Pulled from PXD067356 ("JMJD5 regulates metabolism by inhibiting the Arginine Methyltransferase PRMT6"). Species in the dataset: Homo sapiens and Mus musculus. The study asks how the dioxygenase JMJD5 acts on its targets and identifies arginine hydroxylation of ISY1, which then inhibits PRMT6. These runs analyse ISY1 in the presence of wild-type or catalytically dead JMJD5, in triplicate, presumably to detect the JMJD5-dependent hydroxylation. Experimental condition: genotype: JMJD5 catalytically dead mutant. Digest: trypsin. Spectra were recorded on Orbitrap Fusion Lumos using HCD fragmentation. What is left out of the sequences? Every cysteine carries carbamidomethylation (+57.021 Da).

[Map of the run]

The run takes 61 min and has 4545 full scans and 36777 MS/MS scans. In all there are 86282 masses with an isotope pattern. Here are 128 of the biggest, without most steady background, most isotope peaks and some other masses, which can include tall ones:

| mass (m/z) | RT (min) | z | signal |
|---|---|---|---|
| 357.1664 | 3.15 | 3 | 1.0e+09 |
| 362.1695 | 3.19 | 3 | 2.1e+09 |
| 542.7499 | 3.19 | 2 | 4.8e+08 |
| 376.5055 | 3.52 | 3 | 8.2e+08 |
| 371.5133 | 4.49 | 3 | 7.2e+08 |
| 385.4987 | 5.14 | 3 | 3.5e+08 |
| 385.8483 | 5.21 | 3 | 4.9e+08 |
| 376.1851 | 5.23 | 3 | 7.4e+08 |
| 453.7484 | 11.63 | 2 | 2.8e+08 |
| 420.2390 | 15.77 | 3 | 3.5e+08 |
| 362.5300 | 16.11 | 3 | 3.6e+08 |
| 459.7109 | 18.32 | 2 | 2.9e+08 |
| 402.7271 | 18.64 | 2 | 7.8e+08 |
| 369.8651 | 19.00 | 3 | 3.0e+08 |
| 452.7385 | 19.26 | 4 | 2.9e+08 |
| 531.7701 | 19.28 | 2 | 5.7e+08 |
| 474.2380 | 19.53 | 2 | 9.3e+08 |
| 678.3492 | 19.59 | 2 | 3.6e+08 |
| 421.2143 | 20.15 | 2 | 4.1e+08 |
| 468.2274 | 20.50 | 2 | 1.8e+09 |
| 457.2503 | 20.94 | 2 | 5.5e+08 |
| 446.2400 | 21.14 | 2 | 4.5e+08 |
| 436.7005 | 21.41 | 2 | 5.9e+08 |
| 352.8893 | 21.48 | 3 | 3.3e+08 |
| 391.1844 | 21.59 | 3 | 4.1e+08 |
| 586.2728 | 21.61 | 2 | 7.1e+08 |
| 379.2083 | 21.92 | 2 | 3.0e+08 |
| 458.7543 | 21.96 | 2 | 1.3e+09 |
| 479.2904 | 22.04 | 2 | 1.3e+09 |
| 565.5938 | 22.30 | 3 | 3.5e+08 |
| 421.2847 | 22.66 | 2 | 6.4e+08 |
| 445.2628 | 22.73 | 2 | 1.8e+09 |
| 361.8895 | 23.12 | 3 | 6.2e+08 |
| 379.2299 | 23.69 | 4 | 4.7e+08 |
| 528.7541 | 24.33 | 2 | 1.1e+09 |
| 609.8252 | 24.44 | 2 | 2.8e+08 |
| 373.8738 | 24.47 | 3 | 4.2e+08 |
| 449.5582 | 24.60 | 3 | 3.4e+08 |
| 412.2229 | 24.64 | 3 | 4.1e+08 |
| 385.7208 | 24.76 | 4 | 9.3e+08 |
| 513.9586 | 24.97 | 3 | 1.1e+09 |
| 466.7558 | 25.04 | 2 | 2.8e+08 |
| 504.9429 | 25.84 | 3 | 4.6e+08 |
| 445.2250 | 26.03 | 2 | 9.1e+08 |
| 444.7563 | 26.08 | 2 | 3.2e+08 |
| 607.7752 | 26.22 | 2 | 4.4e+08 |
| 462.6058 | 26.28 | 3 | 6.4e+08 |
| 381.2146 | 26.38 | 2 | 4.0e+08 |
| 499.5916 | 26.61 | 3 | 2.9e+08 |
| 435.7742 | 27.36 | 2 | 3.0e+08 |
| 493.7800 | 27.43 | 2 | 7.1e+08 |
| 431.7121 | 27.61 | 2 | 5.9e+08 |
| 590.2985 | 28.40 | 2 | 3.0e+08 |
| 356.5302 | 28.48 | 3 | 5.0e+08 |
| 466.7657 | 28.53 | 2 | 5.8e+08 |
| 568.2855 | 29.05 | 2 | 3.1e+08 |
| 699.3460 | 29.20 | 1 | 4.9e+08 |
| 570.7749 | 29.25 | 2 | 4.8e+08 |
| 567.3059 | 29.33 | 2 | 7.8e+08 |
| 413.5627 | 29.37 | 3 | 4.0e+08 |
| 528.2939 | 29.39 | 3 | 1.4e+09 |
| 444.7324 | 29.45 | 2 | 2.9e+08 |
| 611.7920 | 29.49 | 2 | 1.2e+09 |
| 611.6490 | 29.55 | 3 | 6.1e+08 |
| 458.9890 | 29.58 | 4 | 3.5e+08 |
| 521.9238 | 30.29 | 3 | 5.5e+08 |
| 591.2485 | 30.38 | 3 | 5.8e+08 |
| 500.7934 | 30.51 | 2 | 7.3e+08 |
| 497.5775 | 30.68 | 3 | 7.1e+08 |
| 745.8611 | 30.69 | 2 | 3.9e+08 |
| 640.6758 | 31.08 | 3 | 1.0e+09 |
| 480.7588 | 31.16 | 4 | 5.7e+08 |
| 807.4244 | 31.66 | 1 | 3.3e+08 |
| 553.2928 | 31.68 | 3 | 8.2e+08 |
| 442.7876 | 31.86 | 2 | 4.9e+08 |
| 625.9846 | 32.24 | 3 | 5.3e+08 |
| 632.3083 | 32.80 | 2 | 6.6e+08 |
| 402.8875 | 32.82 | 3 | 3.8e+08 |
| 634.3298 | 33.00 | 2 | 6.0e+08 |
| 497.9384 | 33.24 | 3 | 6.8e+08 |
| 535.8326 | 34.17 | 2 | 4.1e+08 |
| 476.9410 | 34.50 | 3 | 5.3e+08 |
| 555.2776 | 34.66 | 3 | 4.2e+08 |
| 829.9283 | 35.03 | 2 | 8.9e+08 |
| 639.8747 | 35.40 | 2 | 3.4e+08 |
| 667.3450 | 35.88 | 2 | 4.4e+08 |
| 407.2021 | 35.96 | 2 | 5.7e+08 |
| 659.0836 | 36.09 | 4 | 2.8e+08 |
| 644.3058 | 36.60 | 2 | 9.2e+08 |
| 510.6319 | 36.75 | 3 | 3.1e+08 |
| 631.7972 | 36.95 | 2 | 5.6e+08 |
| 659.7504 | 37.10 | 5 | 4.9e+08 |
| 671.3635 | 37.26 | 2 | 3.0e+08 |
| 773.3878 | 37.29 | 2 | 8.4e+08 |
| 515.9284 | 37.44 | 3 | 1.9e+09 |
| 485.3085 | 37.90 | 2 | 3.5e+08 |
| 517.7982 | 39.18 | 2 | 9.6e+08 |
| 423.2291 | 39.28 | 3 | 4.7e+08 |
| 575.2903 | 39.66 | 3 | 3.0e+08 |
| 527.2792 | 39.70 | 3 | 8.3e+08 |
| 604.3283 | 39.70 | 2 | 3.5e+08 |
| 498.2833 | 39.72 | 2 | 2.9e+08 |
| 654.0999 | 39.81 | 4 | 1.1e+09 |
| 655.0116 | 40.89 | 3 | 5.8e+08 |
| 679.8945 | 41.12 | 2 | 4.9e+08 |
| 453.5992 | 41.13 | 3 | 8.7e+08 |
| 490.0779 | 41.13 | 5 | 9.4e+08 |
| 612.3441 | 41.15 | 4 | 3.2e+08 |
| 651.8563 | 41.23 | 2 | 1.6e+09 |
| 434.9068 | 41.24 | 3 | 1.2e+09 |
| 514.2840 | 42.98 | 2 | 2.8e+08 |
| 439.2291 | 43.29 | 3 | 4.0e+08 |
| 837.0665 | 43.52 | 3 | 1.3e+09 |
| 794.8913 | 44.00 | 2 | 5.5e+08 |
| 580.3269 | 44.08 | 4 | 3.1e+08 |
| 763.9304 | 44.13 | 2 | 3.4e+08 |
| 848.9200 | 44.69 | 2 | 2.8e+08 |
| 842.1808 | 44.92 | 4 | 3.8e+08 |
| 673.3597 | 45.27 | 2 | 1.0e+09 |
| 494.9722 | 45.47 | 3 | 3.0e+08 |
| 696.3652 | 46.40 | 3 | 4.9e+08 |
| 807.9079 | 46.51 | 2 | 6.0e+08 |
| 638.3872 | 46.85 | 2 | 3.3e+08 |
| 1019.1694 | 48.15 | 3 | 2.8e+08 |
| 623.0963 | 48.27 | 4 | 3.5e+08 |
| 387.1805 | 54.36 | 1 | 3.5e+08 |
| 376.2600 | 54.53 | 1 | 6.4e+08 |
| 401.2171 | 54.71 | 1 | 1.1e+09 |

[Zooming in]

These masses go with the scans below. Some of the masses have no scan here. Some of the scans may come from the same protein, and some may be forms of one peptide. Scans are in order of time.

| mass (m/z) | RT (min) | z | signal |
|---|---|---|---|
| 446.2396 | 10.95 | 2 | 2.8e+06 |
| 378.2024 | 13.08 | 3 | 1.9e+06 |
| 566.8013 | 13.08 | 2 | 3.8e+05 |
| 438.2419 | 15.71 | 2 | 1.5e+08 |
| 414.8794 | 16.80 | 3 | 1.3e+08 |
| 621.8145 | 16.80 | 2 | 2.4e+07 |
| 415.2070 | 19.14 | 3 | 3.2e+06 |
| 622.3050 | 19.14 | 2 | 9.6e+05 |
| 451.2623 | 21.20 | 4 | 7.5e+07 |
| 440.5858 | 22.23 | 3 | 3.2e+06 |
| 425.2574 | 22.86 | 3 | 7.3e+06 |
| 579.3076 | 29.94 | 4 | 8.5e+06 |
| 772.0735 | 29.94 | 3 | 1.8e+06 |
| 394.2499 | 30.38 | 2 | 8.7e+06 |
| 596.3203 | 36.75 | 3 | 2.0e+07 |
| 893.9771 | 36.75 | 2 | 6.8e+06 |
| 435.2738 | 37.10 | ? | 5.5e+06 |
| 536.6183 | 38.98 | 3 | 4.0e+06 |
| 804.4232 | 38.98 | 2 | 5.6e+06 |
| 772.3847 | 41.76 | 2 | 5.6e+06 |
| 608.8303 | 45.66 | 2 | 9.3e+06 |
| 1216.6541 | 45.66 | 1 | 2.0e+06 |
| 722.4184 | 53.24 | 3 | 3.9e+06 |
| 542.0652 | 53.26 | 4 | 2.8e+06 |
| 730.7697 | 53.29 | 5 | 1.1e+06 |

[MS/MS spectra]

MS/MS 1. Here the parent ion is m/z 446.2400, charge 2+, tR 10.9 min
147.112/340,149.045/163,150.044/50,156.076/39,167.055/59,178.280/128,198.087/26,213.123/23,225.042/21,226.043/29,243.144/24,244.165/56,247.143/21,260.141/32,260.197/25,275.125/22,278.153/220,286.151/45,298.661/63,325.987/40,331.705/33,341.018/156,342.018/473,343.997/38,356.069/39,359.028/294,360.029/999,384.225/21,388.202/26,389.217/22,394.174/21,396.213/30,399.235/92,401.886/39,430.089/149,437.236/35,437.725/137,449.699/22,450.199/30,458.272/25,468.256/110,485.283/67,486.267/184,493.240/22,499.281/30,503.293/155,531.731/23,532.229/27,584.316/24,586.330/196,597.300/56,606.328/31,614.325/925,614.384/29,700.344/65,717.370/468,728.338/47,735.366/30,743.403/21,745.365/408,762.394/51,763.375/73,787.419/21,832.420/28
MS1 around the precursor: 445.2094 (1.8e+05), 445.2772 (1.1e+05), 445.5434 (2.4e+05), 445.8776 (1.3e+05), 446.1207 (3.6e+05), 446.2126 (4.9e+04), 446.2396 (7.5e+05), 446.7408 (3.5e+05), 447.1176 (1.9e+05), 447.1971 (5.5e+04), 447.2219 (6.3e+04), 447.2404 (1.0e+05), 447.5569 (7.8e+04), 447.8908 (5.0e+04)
Putative IDs:
1. RELSQMK, very strong, 99%
Protein: Protein WWC2 (WWC2, Q6AWC2)
Peak assignments:
147.112  y(1)
260.141  y(2)-H2O
278.153  y(2)
286.151  b(2)
298.661  b(5)-H2O^2
388.202  y(3)-H2O
399.235  b(3)
437.236  precursor-H2O^2
437.725  precursor-NH3^2
458.272  a(4)
468.256  b(4)-H2O
486.267  b(4)
493.240  y(4)
586.330  a(5)
597.300  b(5)-NH3
606.328  y(5)
614.325  b(5)
717.370  a(6)
728.338  b(6)-NH3
735.366  y(6)
745.365  b(6)

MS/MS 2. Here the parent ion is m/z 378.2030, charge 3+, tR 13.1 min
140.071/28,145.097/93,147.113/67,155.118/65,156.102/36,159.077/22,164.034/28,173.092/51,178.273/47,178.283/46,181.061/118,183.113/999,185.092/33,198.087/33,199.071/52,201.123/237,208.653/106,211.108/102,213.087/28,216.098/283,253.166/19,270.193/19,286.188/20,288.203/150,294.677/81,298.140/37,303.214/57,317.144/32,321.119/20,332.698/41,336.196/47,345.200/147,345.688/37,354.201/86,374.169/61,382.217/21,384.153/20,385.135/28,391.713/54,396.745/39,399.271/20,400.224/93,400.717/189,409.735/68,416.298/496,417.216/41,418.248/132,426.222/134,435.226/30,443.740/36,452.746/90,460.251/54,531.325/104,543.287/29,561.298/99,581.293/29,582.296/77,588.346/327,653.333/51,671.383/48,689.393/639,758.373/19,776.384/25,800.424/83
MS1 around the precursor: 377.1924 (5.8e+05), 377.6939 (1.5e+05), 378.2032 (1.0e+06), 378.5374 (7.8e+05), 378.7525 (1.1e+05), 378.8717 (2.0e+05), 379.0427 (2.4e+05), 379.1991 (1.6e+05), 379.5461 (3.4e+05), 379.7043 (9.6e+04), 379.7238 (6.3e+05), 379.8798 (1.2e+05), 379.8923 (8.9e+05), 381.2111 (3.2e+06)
Putative IDs:
1. EVSQTGDLRK, very strong, 99%
Protein: Alpha-aminoadipic semialdehyde synthase, mitochondrial (AASS, Q9UDR5)
Peak assignments:
147.113  y(1)
159.077  internal TG
198.087  internal SQ-H2O
201.123  a(2)
208.653  y(3)^2
211.108  b(2)-H2O
216.098  internal SQ
270.193  internal LR
286.188  y(2)-NH3
294.677  y(5)^2
298.140  b(3)-H2O
303.214  y(2)
317.144  internal SQT
336.196  y(6)-H2O^2
345.200  y(6)^2
374.169  internal SQTG
399.271  y(3)-NH3
400.224  y(7)-H2O^2
400.717  y(7)-NH3^2
416.298  y(3)
443.740  y(8)-H2O^2
452.746  y(8)^2
531.325  y(4)
588.346  y(5)
671.383  y(6)-H2O
689.393  y(6)
800.424  y(7)-NH3

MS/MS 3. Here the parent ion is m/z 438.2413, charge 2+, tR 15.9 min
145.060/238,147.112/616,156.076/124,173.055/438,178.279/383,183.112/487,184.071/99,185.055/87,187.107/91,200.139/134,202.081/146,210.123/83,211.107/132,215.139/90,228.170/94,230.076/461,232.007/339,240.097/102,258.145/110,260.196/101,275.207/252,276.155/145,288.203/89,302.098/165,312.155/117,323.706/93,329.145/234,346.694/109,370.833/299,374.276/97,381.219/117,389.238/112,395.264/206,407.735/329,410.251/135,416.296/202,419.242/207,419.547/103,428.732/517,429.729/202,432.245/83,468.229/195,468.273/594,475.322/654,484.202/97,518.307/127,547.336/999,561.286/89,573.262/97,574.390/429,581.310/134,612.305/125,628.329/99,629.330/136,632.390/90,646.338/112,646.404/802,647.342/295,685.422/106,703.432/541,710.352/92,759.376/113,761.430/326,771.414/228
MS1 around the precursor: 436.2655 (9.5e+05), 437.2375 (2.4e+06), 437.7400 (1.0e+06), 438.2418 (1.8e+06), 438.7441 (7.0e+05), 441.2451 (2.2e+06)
Putative IDs:
1. NDVMIRK, very strong, 99%
Protein: Protein mago nashi homolog (MAGOH, P61326) (or a close relative)
Peak assignments:
147.112  y(1)
202.081  a(2)
230.076  b(2)
323.706  y(5)^2
329.145  b(3)
381.219  y(6)^2
416.296  y(3)
429.729  precursor-NH3^2
547.336  y(4)
573.262  b(5)
646.404  y(5)
761.430  y(6)

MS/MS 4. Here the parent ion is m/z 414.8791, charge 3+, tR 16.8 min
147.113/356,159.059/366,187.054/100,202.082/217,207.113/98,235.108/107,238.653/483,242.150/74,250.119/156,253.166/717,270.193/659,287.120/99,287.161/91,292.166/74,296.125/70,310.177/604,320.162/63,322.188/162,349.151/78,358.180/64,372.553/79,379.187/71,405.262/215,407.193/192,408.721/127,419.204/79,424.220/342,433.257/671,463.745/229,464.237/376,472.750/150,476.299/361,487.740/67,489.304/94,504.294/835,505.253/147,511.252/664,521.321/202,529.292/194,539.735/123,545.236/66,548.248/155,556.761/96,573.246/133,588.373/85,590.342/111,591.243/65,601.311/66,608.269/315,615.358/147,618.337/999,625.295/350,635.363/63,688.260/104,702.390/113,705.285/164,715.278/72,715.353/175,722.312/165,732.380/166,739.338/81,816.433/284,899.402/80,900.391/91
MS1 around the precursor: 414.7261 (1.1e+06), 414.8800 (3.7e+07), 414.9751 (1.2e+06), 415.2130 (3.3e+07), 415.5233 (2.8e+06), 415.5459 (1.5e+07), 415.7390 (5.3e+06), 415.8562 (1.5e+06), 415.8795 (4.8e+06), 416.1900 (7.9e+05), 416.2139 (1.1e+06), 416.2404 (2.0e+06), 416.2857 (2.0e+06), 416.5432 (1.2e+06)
Putative IDs:
1. LRYANNSNYK, very strong, 99%
Protein: Protein mago nashi homolog (MAGOH, P61326) (or a close relative)
Peak assignments:
147.113  y(1)
202.082  internal NS
207.113  internal YA-CO
235.108  internal YA
253.166  b(2)-NH3
270.193  b(2)
292.166  y(2)-H2O
310.177  y(2)
349.151  internal YAN
358.180  b(6)-NH3^2
405.262  a(3)
407.193  y(3)-NH3
424.220  y(3)
433.257  b(3)
476.299  a(4)
504.294  b(4)
505.253  internal RYAN
511.252  y(4)
556.761  y(9)-NH3^2
590.342  a(5)
601.311  b(5)-NH3
608.269  y(5)-NH3
618.337  b(5)
625.295  y(5)
715.353  b(6)-NH3
722.312  y(6)-NH3
732.380  b(6)
739.338  y(6)

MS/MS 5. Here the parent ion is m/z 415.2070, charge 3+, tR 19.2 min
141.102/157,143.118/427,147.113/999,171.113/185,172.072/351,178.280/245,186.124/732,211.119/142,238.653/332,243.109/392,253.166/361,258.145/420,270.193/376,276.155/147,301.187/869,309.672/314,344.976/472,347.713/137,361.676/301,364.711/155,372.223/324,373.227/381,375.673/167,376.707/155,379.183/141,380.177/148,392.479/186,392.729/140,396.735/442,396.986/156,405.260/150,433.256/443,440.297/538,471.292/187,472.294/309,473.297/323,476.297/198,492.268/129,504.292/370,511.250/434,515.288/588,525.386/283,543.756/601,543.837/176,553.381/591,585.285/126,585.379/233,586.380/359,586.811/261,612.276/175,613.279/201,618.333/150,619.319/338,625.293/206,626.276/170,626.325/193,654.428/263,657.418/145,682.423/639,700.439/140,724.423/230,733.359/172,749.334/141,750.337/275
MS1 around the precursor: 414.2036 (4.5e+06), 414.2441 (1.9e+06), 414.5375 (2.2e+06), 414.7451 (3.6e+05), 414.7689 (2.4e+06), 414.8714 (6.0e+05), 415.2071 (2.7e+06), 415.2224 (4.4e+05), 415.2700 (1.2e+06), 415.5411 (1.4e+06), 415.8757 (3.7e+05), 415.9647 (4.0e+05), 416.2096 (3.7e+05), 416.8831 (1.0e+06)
Against scan 4, the neutral mass is about 0.98 Da heavier. Shared peaks include scan 4's b(2), b(3), b(4), b(5), y(1) and y(4). Moved by the same mass: scan 4's b(6) to 733.359, y(5) to 626.276.
Putative IDs:
1. LRYANN(deam)SNYK, strong, 90%
2. LRYAN(deam)NSNYK, very weak, 10%
Protein: Protein mago nashi homolog (MAGOH, P61326) (or a close relative)
Peak assignments (best match):
147.113  y(1)
253.166  b(2)-NH3
270.193  b(2)
309.672  b(5)^2
405.260  a(3)
433.256  b(3)
476.297  a(4)
504.292  b(4)
511.250  y(4)
618.333  b(5)
626.276  y(5)
733.359  b(6)

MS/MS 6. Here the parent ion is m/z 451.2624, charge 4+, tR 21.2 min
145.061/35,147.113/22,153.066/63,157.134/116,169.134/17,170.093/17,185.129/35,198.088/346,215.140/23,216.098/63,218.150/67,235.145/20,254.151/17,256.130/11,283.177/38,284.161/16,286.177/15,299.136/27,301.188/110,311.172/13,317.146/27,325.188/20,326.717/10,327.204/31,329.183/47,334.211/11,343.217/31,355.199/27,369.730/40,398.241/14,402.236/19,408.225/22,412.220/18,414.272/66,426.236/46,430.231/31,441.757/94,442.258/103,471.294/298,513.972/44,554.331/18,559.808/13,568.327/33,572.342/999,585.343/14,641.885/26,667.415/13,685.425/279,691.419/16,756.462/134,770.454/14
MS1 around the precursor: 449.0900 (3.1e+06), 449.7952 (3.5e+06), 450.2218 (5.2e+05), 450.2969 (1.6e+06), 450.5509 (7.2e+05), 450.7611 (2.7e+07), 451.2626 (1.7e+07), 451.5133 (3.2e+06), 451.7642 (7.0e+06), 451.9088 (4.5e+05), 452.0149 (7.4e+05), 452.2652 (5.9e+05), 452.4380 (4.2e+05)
Putative IDs:
1. VYGTVLSRHHHLVRK, strong, 90%
Protein: Alpha-aminoadipic semialdehyde synthase, mitochondrial (AASS, Q9UDR5)
Peak assignments:
147.113  y(1)
235.145  a(2)
326.717  y(5)^2
513.972  y(13)^3
568.327  y(14)^3
585.343  y(9)^2
641.885  y(10)^2
691.419  y(11)^2
770.454  y(13)^2
Probable co-eluting peptide: GSAITGPVAK (2+, m/z 450.76): b(2) 145.061, b(3) 216.098, y(2) 218.150, b(4) 329.183, y(4) 414.272, b(5) 430.231, y(5) 471.294, y(6) 572.342, y(7) 685.425, y(8) 756.462

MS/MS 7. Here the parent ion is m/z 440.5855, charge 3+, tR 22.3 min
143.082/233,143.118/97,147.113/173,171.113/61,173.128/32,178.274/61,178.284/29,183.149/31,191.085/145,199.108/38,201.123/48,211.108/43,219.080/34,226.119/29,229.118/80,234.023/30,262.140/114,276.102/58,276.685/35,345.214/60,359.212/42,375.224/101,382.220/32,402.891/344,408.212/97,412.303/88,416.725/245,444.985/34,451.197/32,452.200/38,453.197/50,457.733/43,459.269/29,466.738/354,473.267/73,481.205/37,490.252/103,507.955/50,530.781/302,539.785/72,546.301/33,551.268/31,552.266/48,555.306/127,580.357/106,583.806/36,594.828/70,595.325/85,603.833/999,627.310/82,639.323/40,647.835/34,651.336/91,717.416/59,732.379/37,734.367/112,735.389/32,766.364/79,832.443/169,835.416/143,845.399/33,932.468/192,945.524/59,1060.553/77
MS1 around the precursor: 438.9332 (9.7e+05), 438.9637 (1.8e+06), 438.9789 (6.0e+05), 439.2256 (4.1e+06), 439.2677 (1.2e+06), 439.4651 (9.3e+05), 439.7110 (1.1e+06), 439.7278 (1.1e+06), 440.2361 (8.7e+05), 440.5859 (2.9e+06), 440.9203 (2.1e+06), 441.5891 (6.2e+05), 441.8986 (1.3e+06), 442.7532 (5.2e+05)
Putative IDs:
1. IPQRVVHDLDK, very strong, 99%
Protein: Mitochondrial inner membrane protein OXA1L (OXA1L, Q15070)
Peak assignments:
147.113  y(1)
183.149  a(2)
262.140  y(2)
375.224  y(3)
382.220  internal PQR
402.891  y(10)^3
473.267  b(8)^2
481.205  internal HDLD
490.252  y(4)
546.301  y(9)-H2O^2
555.306  y(9)^2
580.357  internal PQRVV
594.828  y(10)-H2O^2
595.325  y(10)-NH3^2
603.833  y(10)^2
627.310  y(5)
717.416  internal PQRVVH
945.524  b(8)

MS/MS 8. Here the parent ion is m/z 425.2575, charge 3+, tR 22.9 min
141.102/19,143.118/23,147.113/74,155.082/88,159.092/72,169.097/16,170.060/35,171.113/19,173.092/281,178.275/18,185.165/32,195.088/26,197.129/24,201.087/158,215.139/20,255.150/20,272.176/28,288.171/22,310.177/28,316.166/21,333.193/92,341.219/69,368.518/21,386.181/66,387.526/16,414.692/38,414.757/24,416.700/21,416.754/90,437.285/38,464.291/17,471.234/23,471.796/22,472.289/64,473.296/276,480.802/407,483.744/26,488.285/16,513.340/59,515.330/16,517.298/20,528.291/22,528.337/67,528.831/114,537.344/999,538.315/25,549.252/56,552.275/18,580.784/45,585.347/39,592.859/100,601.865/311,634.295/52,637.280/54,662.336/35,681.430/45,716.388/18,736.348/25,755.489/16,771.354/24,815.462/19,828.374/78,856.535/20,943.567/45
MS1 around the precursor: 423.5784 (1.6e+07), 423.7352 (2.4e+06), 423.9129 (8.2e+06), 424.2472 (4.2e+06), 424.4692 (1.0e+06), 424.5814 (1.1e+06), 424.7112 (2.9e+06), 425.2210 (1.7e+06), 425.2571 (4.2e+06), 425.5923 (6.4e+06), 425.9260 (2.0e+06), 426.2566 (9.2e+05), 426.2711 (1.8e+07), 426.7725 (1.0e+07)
Putative IDs:
1. AEISTTRLRVK, very strong, 99%
Protein: Protein WWC2 (WWC2, Q6AWC2)
Peak assignments:
147.113  y(1)
173.092  a(2)
201.087  b(2)
437.285  y(7)^2
471.796  y(8)-H2O^2
472.289  y(8)-NH3^2
480.802  y(8)^2
528.337  y(9)-H2O^2
528.831  y(9)-NH3^2
537.344  y(9)^2
592.859  y(10)-H2O^2
601.865  y(10)^2
755.489  y(6)-NH3
856.535  y(7)-NH3
943.567  y(8)-NH3

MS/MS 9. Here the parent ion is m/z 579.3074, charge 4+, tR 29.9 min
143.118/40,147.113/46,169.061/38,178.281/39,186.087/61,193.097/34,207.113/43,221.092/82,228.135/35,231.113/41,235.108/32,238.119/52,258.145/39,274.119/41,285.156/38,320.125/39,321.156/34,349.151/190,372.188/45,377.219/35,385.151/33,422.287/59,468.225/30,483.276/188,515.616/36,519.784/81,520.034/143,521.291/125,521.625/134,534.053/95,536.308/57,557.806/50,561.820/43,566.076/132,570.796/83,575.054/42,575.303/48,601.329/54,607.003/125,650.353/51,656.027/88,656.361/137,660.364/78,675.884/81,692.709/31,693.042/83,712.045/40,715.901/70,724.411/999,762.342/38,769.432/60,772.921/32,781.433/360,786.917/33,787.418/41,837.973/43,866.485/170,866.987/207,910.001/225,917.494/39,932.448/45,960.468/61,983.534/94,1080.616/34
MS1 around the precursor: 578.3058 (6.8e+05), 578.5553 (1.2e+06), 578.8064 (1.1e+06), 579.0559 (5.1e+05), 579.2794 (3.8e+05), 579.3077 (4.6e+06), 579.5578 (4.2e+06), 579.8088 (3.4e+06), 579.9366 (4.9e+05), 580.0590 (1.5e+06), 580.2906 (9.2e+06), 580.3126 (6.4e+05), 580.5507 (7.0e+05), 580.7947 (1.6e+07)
Putative IDs:
1. YGQFSGLNPGGRPITPPRNSAK, very strong, 99%
Protein: Serine/threonine-protein phosphatase PP1-alpha catalytic subunit (PPP1CA, P62136)
Peak assignments:
147.113  y(1)
186.087  internal GQ
193.097  a(2)
207.113  internal FS-CO
221.092  b(2)
228.135  internal LN
235.108  internal FS
258.145  internal SGL
285.156  internal GLN
321.156  a(3)
349.151  b(3)
372.188  internal SGLN
483.276  y(14)^3
521.291  y(15)^3
521.625  y(15)^3 iso1
575.054  precursor-NH3^4
575.303  precursor-NH3^4 iso1
607.003  y(18)^3
656.027  y(19)^3
656.361  y(19)^3 iso1
675.884  y(13)^2
715.901  y(14)-NH3^2
724.411  y(14)^2
769.432  y(7)
772.921  y(15)-NH3^2
781.433  y(15)^2
837.973  y(16)^2
866.485  y(17)^2
866.987  y(17)^2 iso1
910.001  y(18)^2
983.534  y(19)^2
1080.616  y(10)

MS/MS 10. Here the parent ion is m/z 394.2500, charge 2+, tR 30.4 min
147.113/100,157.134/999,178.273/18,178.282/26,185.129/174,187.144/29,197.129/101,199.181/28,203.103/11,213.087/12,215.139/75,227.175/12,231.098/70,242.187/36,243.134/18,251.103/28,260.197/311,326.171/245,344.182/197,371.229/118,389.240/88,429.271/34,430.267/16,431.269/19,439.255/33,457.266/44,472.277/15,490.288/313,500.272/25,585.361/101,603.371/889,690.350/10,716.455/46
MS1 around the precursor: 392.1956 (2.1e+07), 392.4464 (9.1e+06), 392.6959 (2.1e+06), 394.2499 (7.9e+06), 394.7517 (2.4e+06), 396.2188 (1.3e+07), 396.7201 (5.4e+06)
Putative IDs:
1. AILTELK, very strong, 99%
Protein: Protein WWC2 (WWC2, Q6AWC2)
Peak assignments:
147.113  y(1)
157.134  a(2)
185.129  b(2)
187.144  internal LT-CO
197.129  internal LT-H2O
199.181  internal IL-CO
203.103  internal TE-CO
213.087  internal TE-H2O
215.139  internal LT
227.175  internal IL
231.098  internal TE
242.187  y(2)-H2O
243.134  internal EL
260.197  y(2)
326.171  internal LTE-H2O
344.182  internal LTE
371.229  y(3)-H2O
389.240  y(3)
457.266  internal ILTE
472.277  y(4)-H2O
490.288  y(4)
585.361  y(5)-H2O
603.371  y(5)
716.455  y(6)

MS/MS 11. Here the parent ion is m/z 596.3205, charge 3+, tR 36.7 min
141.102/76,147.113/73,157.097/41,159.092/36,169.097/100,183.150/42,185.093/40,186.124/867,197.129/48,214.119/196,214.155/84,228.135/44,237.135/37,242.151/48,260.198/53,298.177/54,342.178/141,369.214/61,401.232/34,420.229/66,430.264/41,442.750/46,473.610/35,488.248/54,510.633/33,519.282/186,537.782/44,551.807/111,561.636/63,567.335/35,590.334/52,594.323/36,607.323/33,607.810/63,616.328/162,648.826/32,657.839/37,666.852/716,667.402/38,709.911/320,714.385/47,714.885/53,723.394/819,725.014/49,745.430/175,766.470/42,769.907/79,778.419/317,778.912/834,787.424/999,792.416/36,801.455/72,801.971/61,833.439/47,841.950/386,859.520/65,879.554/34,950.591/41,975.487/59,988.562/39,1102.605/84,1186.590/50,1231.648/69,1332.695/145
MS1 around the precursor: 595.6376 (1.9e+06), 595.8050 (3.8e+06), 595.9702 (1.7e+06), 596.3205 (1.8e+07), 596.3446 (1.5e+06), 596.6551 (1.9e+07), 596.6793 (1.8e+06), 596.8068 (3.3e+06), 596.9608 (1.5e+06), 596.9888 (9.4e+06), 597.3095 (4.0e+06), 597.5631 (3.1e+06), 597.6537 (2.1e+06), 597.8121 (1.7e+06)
Putative IDs:
1. NVQLTENEIRGLCLK, very strong, 99%
Protein: Serine/threonine-protein phosphatase PP1-alpha catalytic subunit (PPP1CA, P62136)
Peak assignments:
147.113  y(1)
186.124  a(2)
214.119  b(2)
214.155  internal QL-CO
228.135  internal VQ
242.151  internal QL
260.198  y(2)
342.178  b(3)
420.229  y(3)
430.264  y(7)^2
551.807  y(9)^2
590.334  y(5)
607.323  y(10)-H2O^2
607.810  y(10)-NH3^2
616.328  y(10)^2
666.852  y(11)^2
714.385  y(12)-H2O^2
714.885  y(12)-NH3^2
723.394  y(12)^2
778.419  y(13)-H2O^2
778.912  y(13)-NH3^2
787.424  y(13)^2
859.520  y(7)
988.562  y(8)
1102.605  y(9)
1231.648  y(10)
1332.695  y(11)

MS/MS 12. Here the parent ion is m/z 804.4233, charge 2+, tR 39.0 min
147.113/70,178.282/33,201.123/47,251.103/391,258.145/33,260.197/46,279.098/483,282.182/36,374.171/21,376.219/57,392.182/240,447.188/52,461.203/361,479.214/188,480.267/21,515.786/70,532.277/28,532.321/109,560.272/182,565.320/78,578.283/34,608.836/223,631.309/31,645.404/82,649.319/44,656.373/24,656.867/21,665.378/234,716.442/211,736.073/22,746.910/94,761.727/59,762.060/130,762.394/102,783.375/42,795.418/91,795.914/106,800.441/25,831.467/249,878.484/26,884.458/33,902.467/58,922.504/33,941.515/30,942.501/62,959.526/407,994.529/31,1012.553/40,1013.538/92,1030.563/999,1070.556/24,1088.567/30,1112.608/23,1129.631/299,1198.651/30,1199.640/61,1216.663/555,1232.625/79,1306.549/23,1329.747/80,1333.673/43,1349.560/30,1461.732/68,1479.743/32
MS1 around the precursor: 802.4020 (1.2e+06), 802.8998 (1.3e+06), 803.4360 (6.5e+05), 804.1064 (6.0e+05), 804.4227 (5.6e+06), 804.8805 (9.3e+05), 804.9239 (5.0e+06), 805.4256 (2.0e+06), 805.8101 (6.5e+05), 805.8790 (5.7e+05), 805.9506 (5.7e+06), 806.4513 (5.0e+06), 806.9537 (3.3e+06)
Putative IDs:
1. DYLSVAQDALRTQK, very strong, 99%
Protein: Protein WWC2 (WWC2, Q6AWC2)
Peak assignments:
147.113  y(1)
201.123  internal LS
251.103  a(2)
258.145  y(2)-NH3
279.098  b(2)
374.171  b(3)-H2O
376.219  y(3)
392.182  b(3)
461.203  b(4)-H2O
479.214  b(4)
480.267  y(8)^2
515.786  y(9)^2
532.321  y(4)
560.272  b(5)-H2O
565.320  y(10)^2
578.283  b(5)
608.836  y(11)^2
631.309  b(6)-H2O
645.404  y(5)
649.319  b(6)
656.373  y(12)-H2O^2
656.867  y(12)-NH3^2
665.378  y(12)^2
716.442  y(6)
746.910  y(13)^2
795.418  precursor-H2O^2
795.914  precursor-NH3^2
831.467  y(7)
941.515  y(8)-H2O
942.501  y(8)-NH3
959.526  y(8)
1012.553  y(9)-H2O
1013.538  y(9)-NH3
1030.563  y(9)
1112.608  y(10)-NH3
1129.631  y(10)
1198.651  y(11)-H2O
1199.640  y(11)-NH3
1216.663  y(11)
1232.625  b(11)
1329.747  y(12)
1333.673  b(12)
1461.732  b(13)

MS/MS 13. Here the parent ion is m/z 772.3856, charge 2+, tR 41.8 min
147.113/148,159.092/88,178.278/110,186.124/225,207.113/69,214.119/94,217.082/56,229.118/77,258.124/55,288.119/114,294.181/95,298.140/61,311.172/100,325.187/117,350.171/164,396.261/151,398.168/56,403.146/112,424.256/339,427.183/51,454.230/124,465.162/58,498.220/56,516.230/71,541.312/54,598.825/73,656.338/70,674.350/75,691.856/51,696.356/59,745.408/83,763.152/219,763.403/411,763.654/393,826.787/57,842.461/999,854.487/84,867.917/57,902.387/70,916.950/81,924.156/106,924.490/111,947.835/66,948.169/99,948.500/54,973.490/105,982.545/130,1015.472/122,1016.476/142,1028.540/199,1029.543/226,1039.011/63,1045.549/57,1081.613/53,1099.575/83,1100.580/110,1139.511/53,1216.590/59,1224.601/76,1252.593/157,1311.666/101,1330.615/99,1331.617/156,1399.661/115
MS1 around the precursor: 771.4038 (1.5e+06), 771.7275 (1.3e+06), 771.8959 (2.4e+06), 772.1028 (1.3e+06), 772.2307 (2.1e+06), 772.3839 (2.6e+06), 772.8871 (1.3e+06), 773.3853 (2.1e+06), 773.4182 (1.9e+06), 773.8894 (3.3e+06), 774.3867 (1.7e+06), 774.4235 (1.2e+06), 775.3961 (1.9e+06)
Putative IDs:
1. LDSEAWPGALDIEK, strong, 90%
Protein: Protein WWC2 (WWC2, Q6AWC2)
Peak assignments:
147.113  y(1)
159.092  imm(W)
229.118  b(2)
288.119  internal SEA
298.140  b(3)-H2O
403.146  internal DSEA
427.183  b(4)-H2O
454.230  internal PGALD
498.220  b(5)-H2O
516.230  b(5)
745.408  y(7)
842.461  y(8)
1028.540  y(9)
1029.543  y(9) iso1
1099.575  y(10)
1100.580  y(10) iso1

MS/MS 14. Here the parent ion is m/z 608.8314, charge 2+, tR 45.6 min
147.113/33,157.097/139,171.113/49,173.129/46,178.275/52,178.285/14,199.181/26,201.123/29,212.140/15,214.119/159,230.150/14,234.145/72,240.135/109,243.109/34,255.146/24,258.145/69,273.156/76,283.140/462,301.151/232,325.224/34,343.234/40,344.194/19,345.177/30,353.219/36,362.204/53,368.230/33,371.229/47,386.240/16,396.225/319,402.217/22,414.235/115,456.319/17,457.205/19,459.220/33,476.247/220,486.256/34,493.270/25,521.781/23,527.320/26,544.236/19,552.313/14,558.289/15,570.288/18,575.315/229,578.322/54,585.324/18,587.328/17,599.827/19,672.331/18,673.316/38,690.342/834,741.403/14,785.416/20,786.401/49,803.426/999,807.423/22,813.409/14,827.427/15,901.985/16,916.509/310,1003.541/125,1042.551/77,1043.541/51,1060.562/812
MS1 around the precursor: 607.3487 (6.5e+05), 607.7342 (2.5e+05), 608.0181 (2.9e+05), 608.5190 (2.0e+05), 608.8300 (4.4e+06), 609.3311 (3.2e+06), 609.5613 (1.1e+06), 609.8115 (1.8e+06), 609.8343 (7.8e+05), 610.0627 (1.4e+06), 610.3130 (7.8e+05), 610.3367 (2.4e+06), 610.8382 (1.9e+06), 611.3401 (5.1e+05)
Putative IDs:
1. (carb)-IGSLIDVNQSK, strong, 85%
Protein: Protein mago nashi homolog (MAGOH, P61326) (or a close relative)
Peak assignments:
147.113  y(1)
157.097  b(1)
173.129  internal SL-CO
201.123  internal SL
214.119  b(2)
234.145  y(2)
240.135  internal GSL-H2O
243.109  internal NQ
258.145  internal GSL
273.156  a(3)
283.140  b(3)-H2O
301.151  b(3)
344.194  y(3)-H2O
345.177  y(3)-NH3
362.204  y(3)
371.229  internal GSLI
386.240  a(4)
396.225  b(4)-H2O
402.217  y(7)^2
414.235  b(4)
457.205  internal DVNQ
459.220  y(4)-NH3
476.247  y(4)
493.270  y(9)-H2O^2
521.781  y(10)-H2O^2
527.320  b(5)
558.289  y(5)-NH3
575.315  y(5)
599.827  precursor-H2O^2
672.331  y(6)-H2O
673.316  y(6)-NH3
690.342  y(6)
785.416  y(7)-H2O
786.401  y(7)-NH3
803.426  y(7)
916.509  y(8)
1003.541  y(9)
1042.551  y(10)-H2O
1043.541  y(10)-NH3
1060.562  y(10)

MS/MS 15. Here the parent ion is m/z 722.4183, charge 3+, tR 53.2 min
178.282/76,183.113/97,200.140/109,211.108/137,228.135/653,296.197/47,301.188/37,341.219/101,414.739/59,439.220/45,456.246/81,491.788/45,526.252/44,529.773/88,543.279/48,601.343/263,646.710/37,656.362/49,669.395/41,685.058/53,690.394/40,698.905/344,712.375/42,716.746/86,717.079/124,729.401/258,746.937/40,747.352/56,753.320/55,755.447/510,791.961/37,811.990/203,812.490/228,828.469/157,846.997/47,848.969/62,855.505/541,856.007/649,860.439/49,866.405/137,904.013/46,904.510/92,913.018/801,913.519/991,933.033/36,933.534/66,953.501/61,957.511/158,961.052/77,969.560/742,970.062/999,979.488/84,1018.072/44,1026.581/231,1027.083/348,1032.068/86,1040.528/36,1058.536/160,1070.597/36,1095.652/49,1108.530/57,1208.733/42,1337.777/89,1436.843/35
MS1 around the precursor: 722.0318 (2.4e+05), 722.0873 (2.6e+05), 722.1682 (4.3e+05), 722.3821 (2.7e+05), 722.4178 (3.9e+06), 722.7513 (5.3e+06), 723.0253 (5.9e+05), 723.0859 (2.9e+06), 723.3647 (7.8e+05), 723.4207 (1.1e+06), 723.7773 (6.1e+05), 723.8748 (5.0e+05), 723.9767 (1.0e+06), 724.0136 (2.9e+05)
Putative IDs:
1. LNLDSIIGRLLEVQGSRPGK, very strong, 99%
Protein: Serine/threonine-protein phosphatase PP1-alpha catalytic subunit (PPP1CA, P62136)
Peak assignments:
200.140  a(2)
211.108  b(2)-NH3
228.135  b(2)
301.188  y(3)
341.219  b(3)
414.739  y(8)^2
439.220  b(4)-NH3
456.246  b(4)
491.788  b(9)^2
526.252  b(5)-NH3
543.279  b(5)
601.343  y(6)
646.710  y(18)^3
656.362  b(6)
669.395  b(12)^2
690.394  y(13)-NH3^2
698.905  y(13)^2
712.375  y(7)-NH3
716.746  precursor-NH3^3
717.079  precursor-NH3^3 iso1
729.401  y(7)
746.937  y(14)-NH3^2
755.447  y(14)^2
811.990  y(15)^2
812.490  y(15)^2 iso1
828.469  y(8)
846.997  y(16)-NH3^2
855.505  y(16)^2
856.007  y(16)^2 iso1
904.013  y(17)-H2O^2
904.510  y(17)-NH3^2
913.018  y(17)^2
913.519  y(17)^2 iso1
933.033  b(17)^2
933.534  b(17)^2 iso1
957.511  y(9)
961.052  y(18)-NH3^2
969.560  y(18)^2
970.062  y(18)^2 iso1
1018.072  y(19)-NH3^2
1026.581  y(19)^2
1027.083  y(19)^2 iso1
1070.597  y(10)
1095.652  b(10)
1208.733  b(11)
1337.777  b(12)
1436.843  b(13)

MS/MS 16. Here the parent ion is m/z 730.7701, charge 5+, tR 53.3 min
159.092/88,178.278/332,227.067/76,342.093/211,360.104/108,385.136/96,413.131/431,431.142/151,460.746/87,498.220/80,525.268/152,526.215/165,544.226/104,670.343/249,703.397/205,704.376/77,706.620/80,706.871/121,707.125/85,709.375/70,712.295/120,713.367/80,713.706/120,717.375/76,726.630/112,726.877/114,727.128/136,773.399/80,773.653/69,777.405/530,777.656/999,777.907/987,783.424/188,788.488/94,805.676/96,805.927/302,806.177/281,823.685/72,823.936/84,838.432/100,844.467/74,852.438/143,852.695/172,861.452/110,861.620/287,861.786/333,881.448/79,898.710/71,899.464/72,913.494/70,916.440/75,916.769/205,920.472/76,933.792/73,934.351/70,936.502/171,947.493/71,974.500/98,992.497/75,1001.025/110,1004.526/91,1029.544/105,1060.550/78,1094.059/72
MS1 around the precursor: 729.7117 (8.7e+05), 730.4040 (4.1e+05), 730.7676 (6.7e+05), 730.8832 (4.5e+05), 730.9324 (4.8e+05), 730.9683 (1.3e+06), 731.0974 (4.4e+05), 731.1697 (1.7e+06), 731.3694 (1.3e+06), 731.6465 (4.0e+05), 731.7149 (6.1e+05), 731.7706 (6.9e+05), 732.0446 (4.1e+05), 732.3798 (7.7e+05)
Putative IDs:
1. EDDALWPPPDRVGRQELEIVIGDEHISFTTSK, strong, 90%
Protein: Protein mago nashi homolog (MAGOH, P61326) (or a close relative)
Peak assignments:
227.067  b(2)-H2O
342.093  b(3)-H2O
360.104  b(3)
413.131  b(4)-H2O
431.142  b(4)
460.746  y(8)^2
525.268  y(9)^2
526.215  b(5)-H2O
544.226  b(5)
670.343  y(6)
712.295  b(6)-H2O
717.375  y(13)^2
783.424  y(7)
838.432  y(15)^2

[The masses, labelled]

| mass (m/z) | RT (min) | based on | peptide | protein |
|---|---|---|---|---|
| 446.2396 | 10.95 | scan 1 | RELSQMK | WWC2 |
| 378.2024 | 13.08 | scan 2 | EVSQTGDLRK | AASS |
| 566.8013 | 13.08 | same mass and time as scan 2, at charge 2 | EVSQTGDLRK | AASS |
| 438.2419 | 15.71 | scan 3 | NDVMIRK | MAGOH (or a close relative) |
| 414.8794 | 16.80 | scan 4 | LRYANNSNYK | MAGOH (or a close relative) |
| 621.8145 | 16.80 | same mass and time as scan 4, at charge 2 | LRYANNSNYK | MAGOH (or a close relative) |
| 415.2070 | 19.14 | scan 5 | LRYANN(deam)SNYK (site uncertain) | MAGOH (or a close relative) |
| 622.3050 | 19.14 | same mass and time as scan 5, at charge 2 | LRYANN(deam)SNYK (site uncertain) | MAGOH (or a close relative) |
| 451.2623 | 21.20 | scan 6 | VYGTVLSRHHHLVRK | AASS |
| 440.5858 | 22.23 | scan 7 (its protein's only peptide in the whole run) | IPQRVVHDLDK | OXA1L (rests on one peptide) |
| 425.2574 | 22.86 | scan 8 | AEISTTRLRVK | WWC2 |
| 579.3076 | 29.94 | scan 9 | YGQFSGLNPGGRPITPPRNSAK | PPP1CA |
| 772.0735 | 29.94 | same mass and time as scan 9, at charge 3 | YGQFSGLNPGGRPITPPRNSAK | PPP1CA |
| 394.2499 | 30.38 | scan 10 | AILTELK | WWC2 |
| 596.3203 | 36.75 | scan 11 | NVQLTENEIRGLCLK | PPP1CA |
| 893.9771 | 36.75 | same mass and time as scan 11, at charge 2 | NVQLTENEIRGLCLK | PPP1CA |
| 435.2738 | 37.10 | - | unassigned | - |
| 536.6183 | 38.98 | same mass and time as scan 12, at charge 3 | DYLSVAQDALRTQK | WWC2 |
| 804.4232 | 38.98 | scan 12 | DYLSVAQDALRTQK | WWC2 |
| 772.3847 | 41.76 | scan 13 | LDSEAWPGALDIEK | WWC2 |
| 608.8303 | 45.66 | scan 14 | (carb)-IGSLIDVNQSK | MAGOH (or a close relative) |
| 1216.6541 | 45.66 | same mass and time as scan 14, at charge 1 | (carb)-IGSLIDVNQSK | MAGOH (or a close relative) |
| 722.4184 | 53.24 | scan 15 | LNLDSIIGRLLEVQGSRPGK | PPP1CA |
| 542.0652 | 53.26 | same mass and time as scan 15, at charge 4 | LNLDSIIGRLLEVQGSRPGK | PPP1CA |
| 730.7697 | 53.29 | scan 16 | EDDALWPPPDRVGRQELEIVIGDEHISFTTSK | MAGOH (or a close relative) |

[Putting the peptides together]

- Scans 1, 8, 10, 12 and 13: 5 peptides of Protein WWC2 (WWC2, Q6AWC2). These scans cover residues 102-115, 166-176, 180-186, 220-226 and 329-342 of its 1192 residues.
- Scans 2 and 6: 2 peptides of Alpha-aminoadipic semialdehyde synthase, mitochondrial (AASS, Q9UDR5). These scans cover residues 250-274 of its 926 residues.
- Scans 3, 4, 5, 14 and 16: 4 peptides of Protein mago nashi homolog (MAGOH, P61326). These scans cover residues 32-48 and 72-114 of its 146 residues. Each could also come from a close relative.
- Scans 9, 11 and 15: 3 peptides of Serine/threonine-protein phosphatase PP1-alpha catalytic subunit (PPP1CA, P62136). These scans cover residues 7-41 and 306-327 of its 330 residues.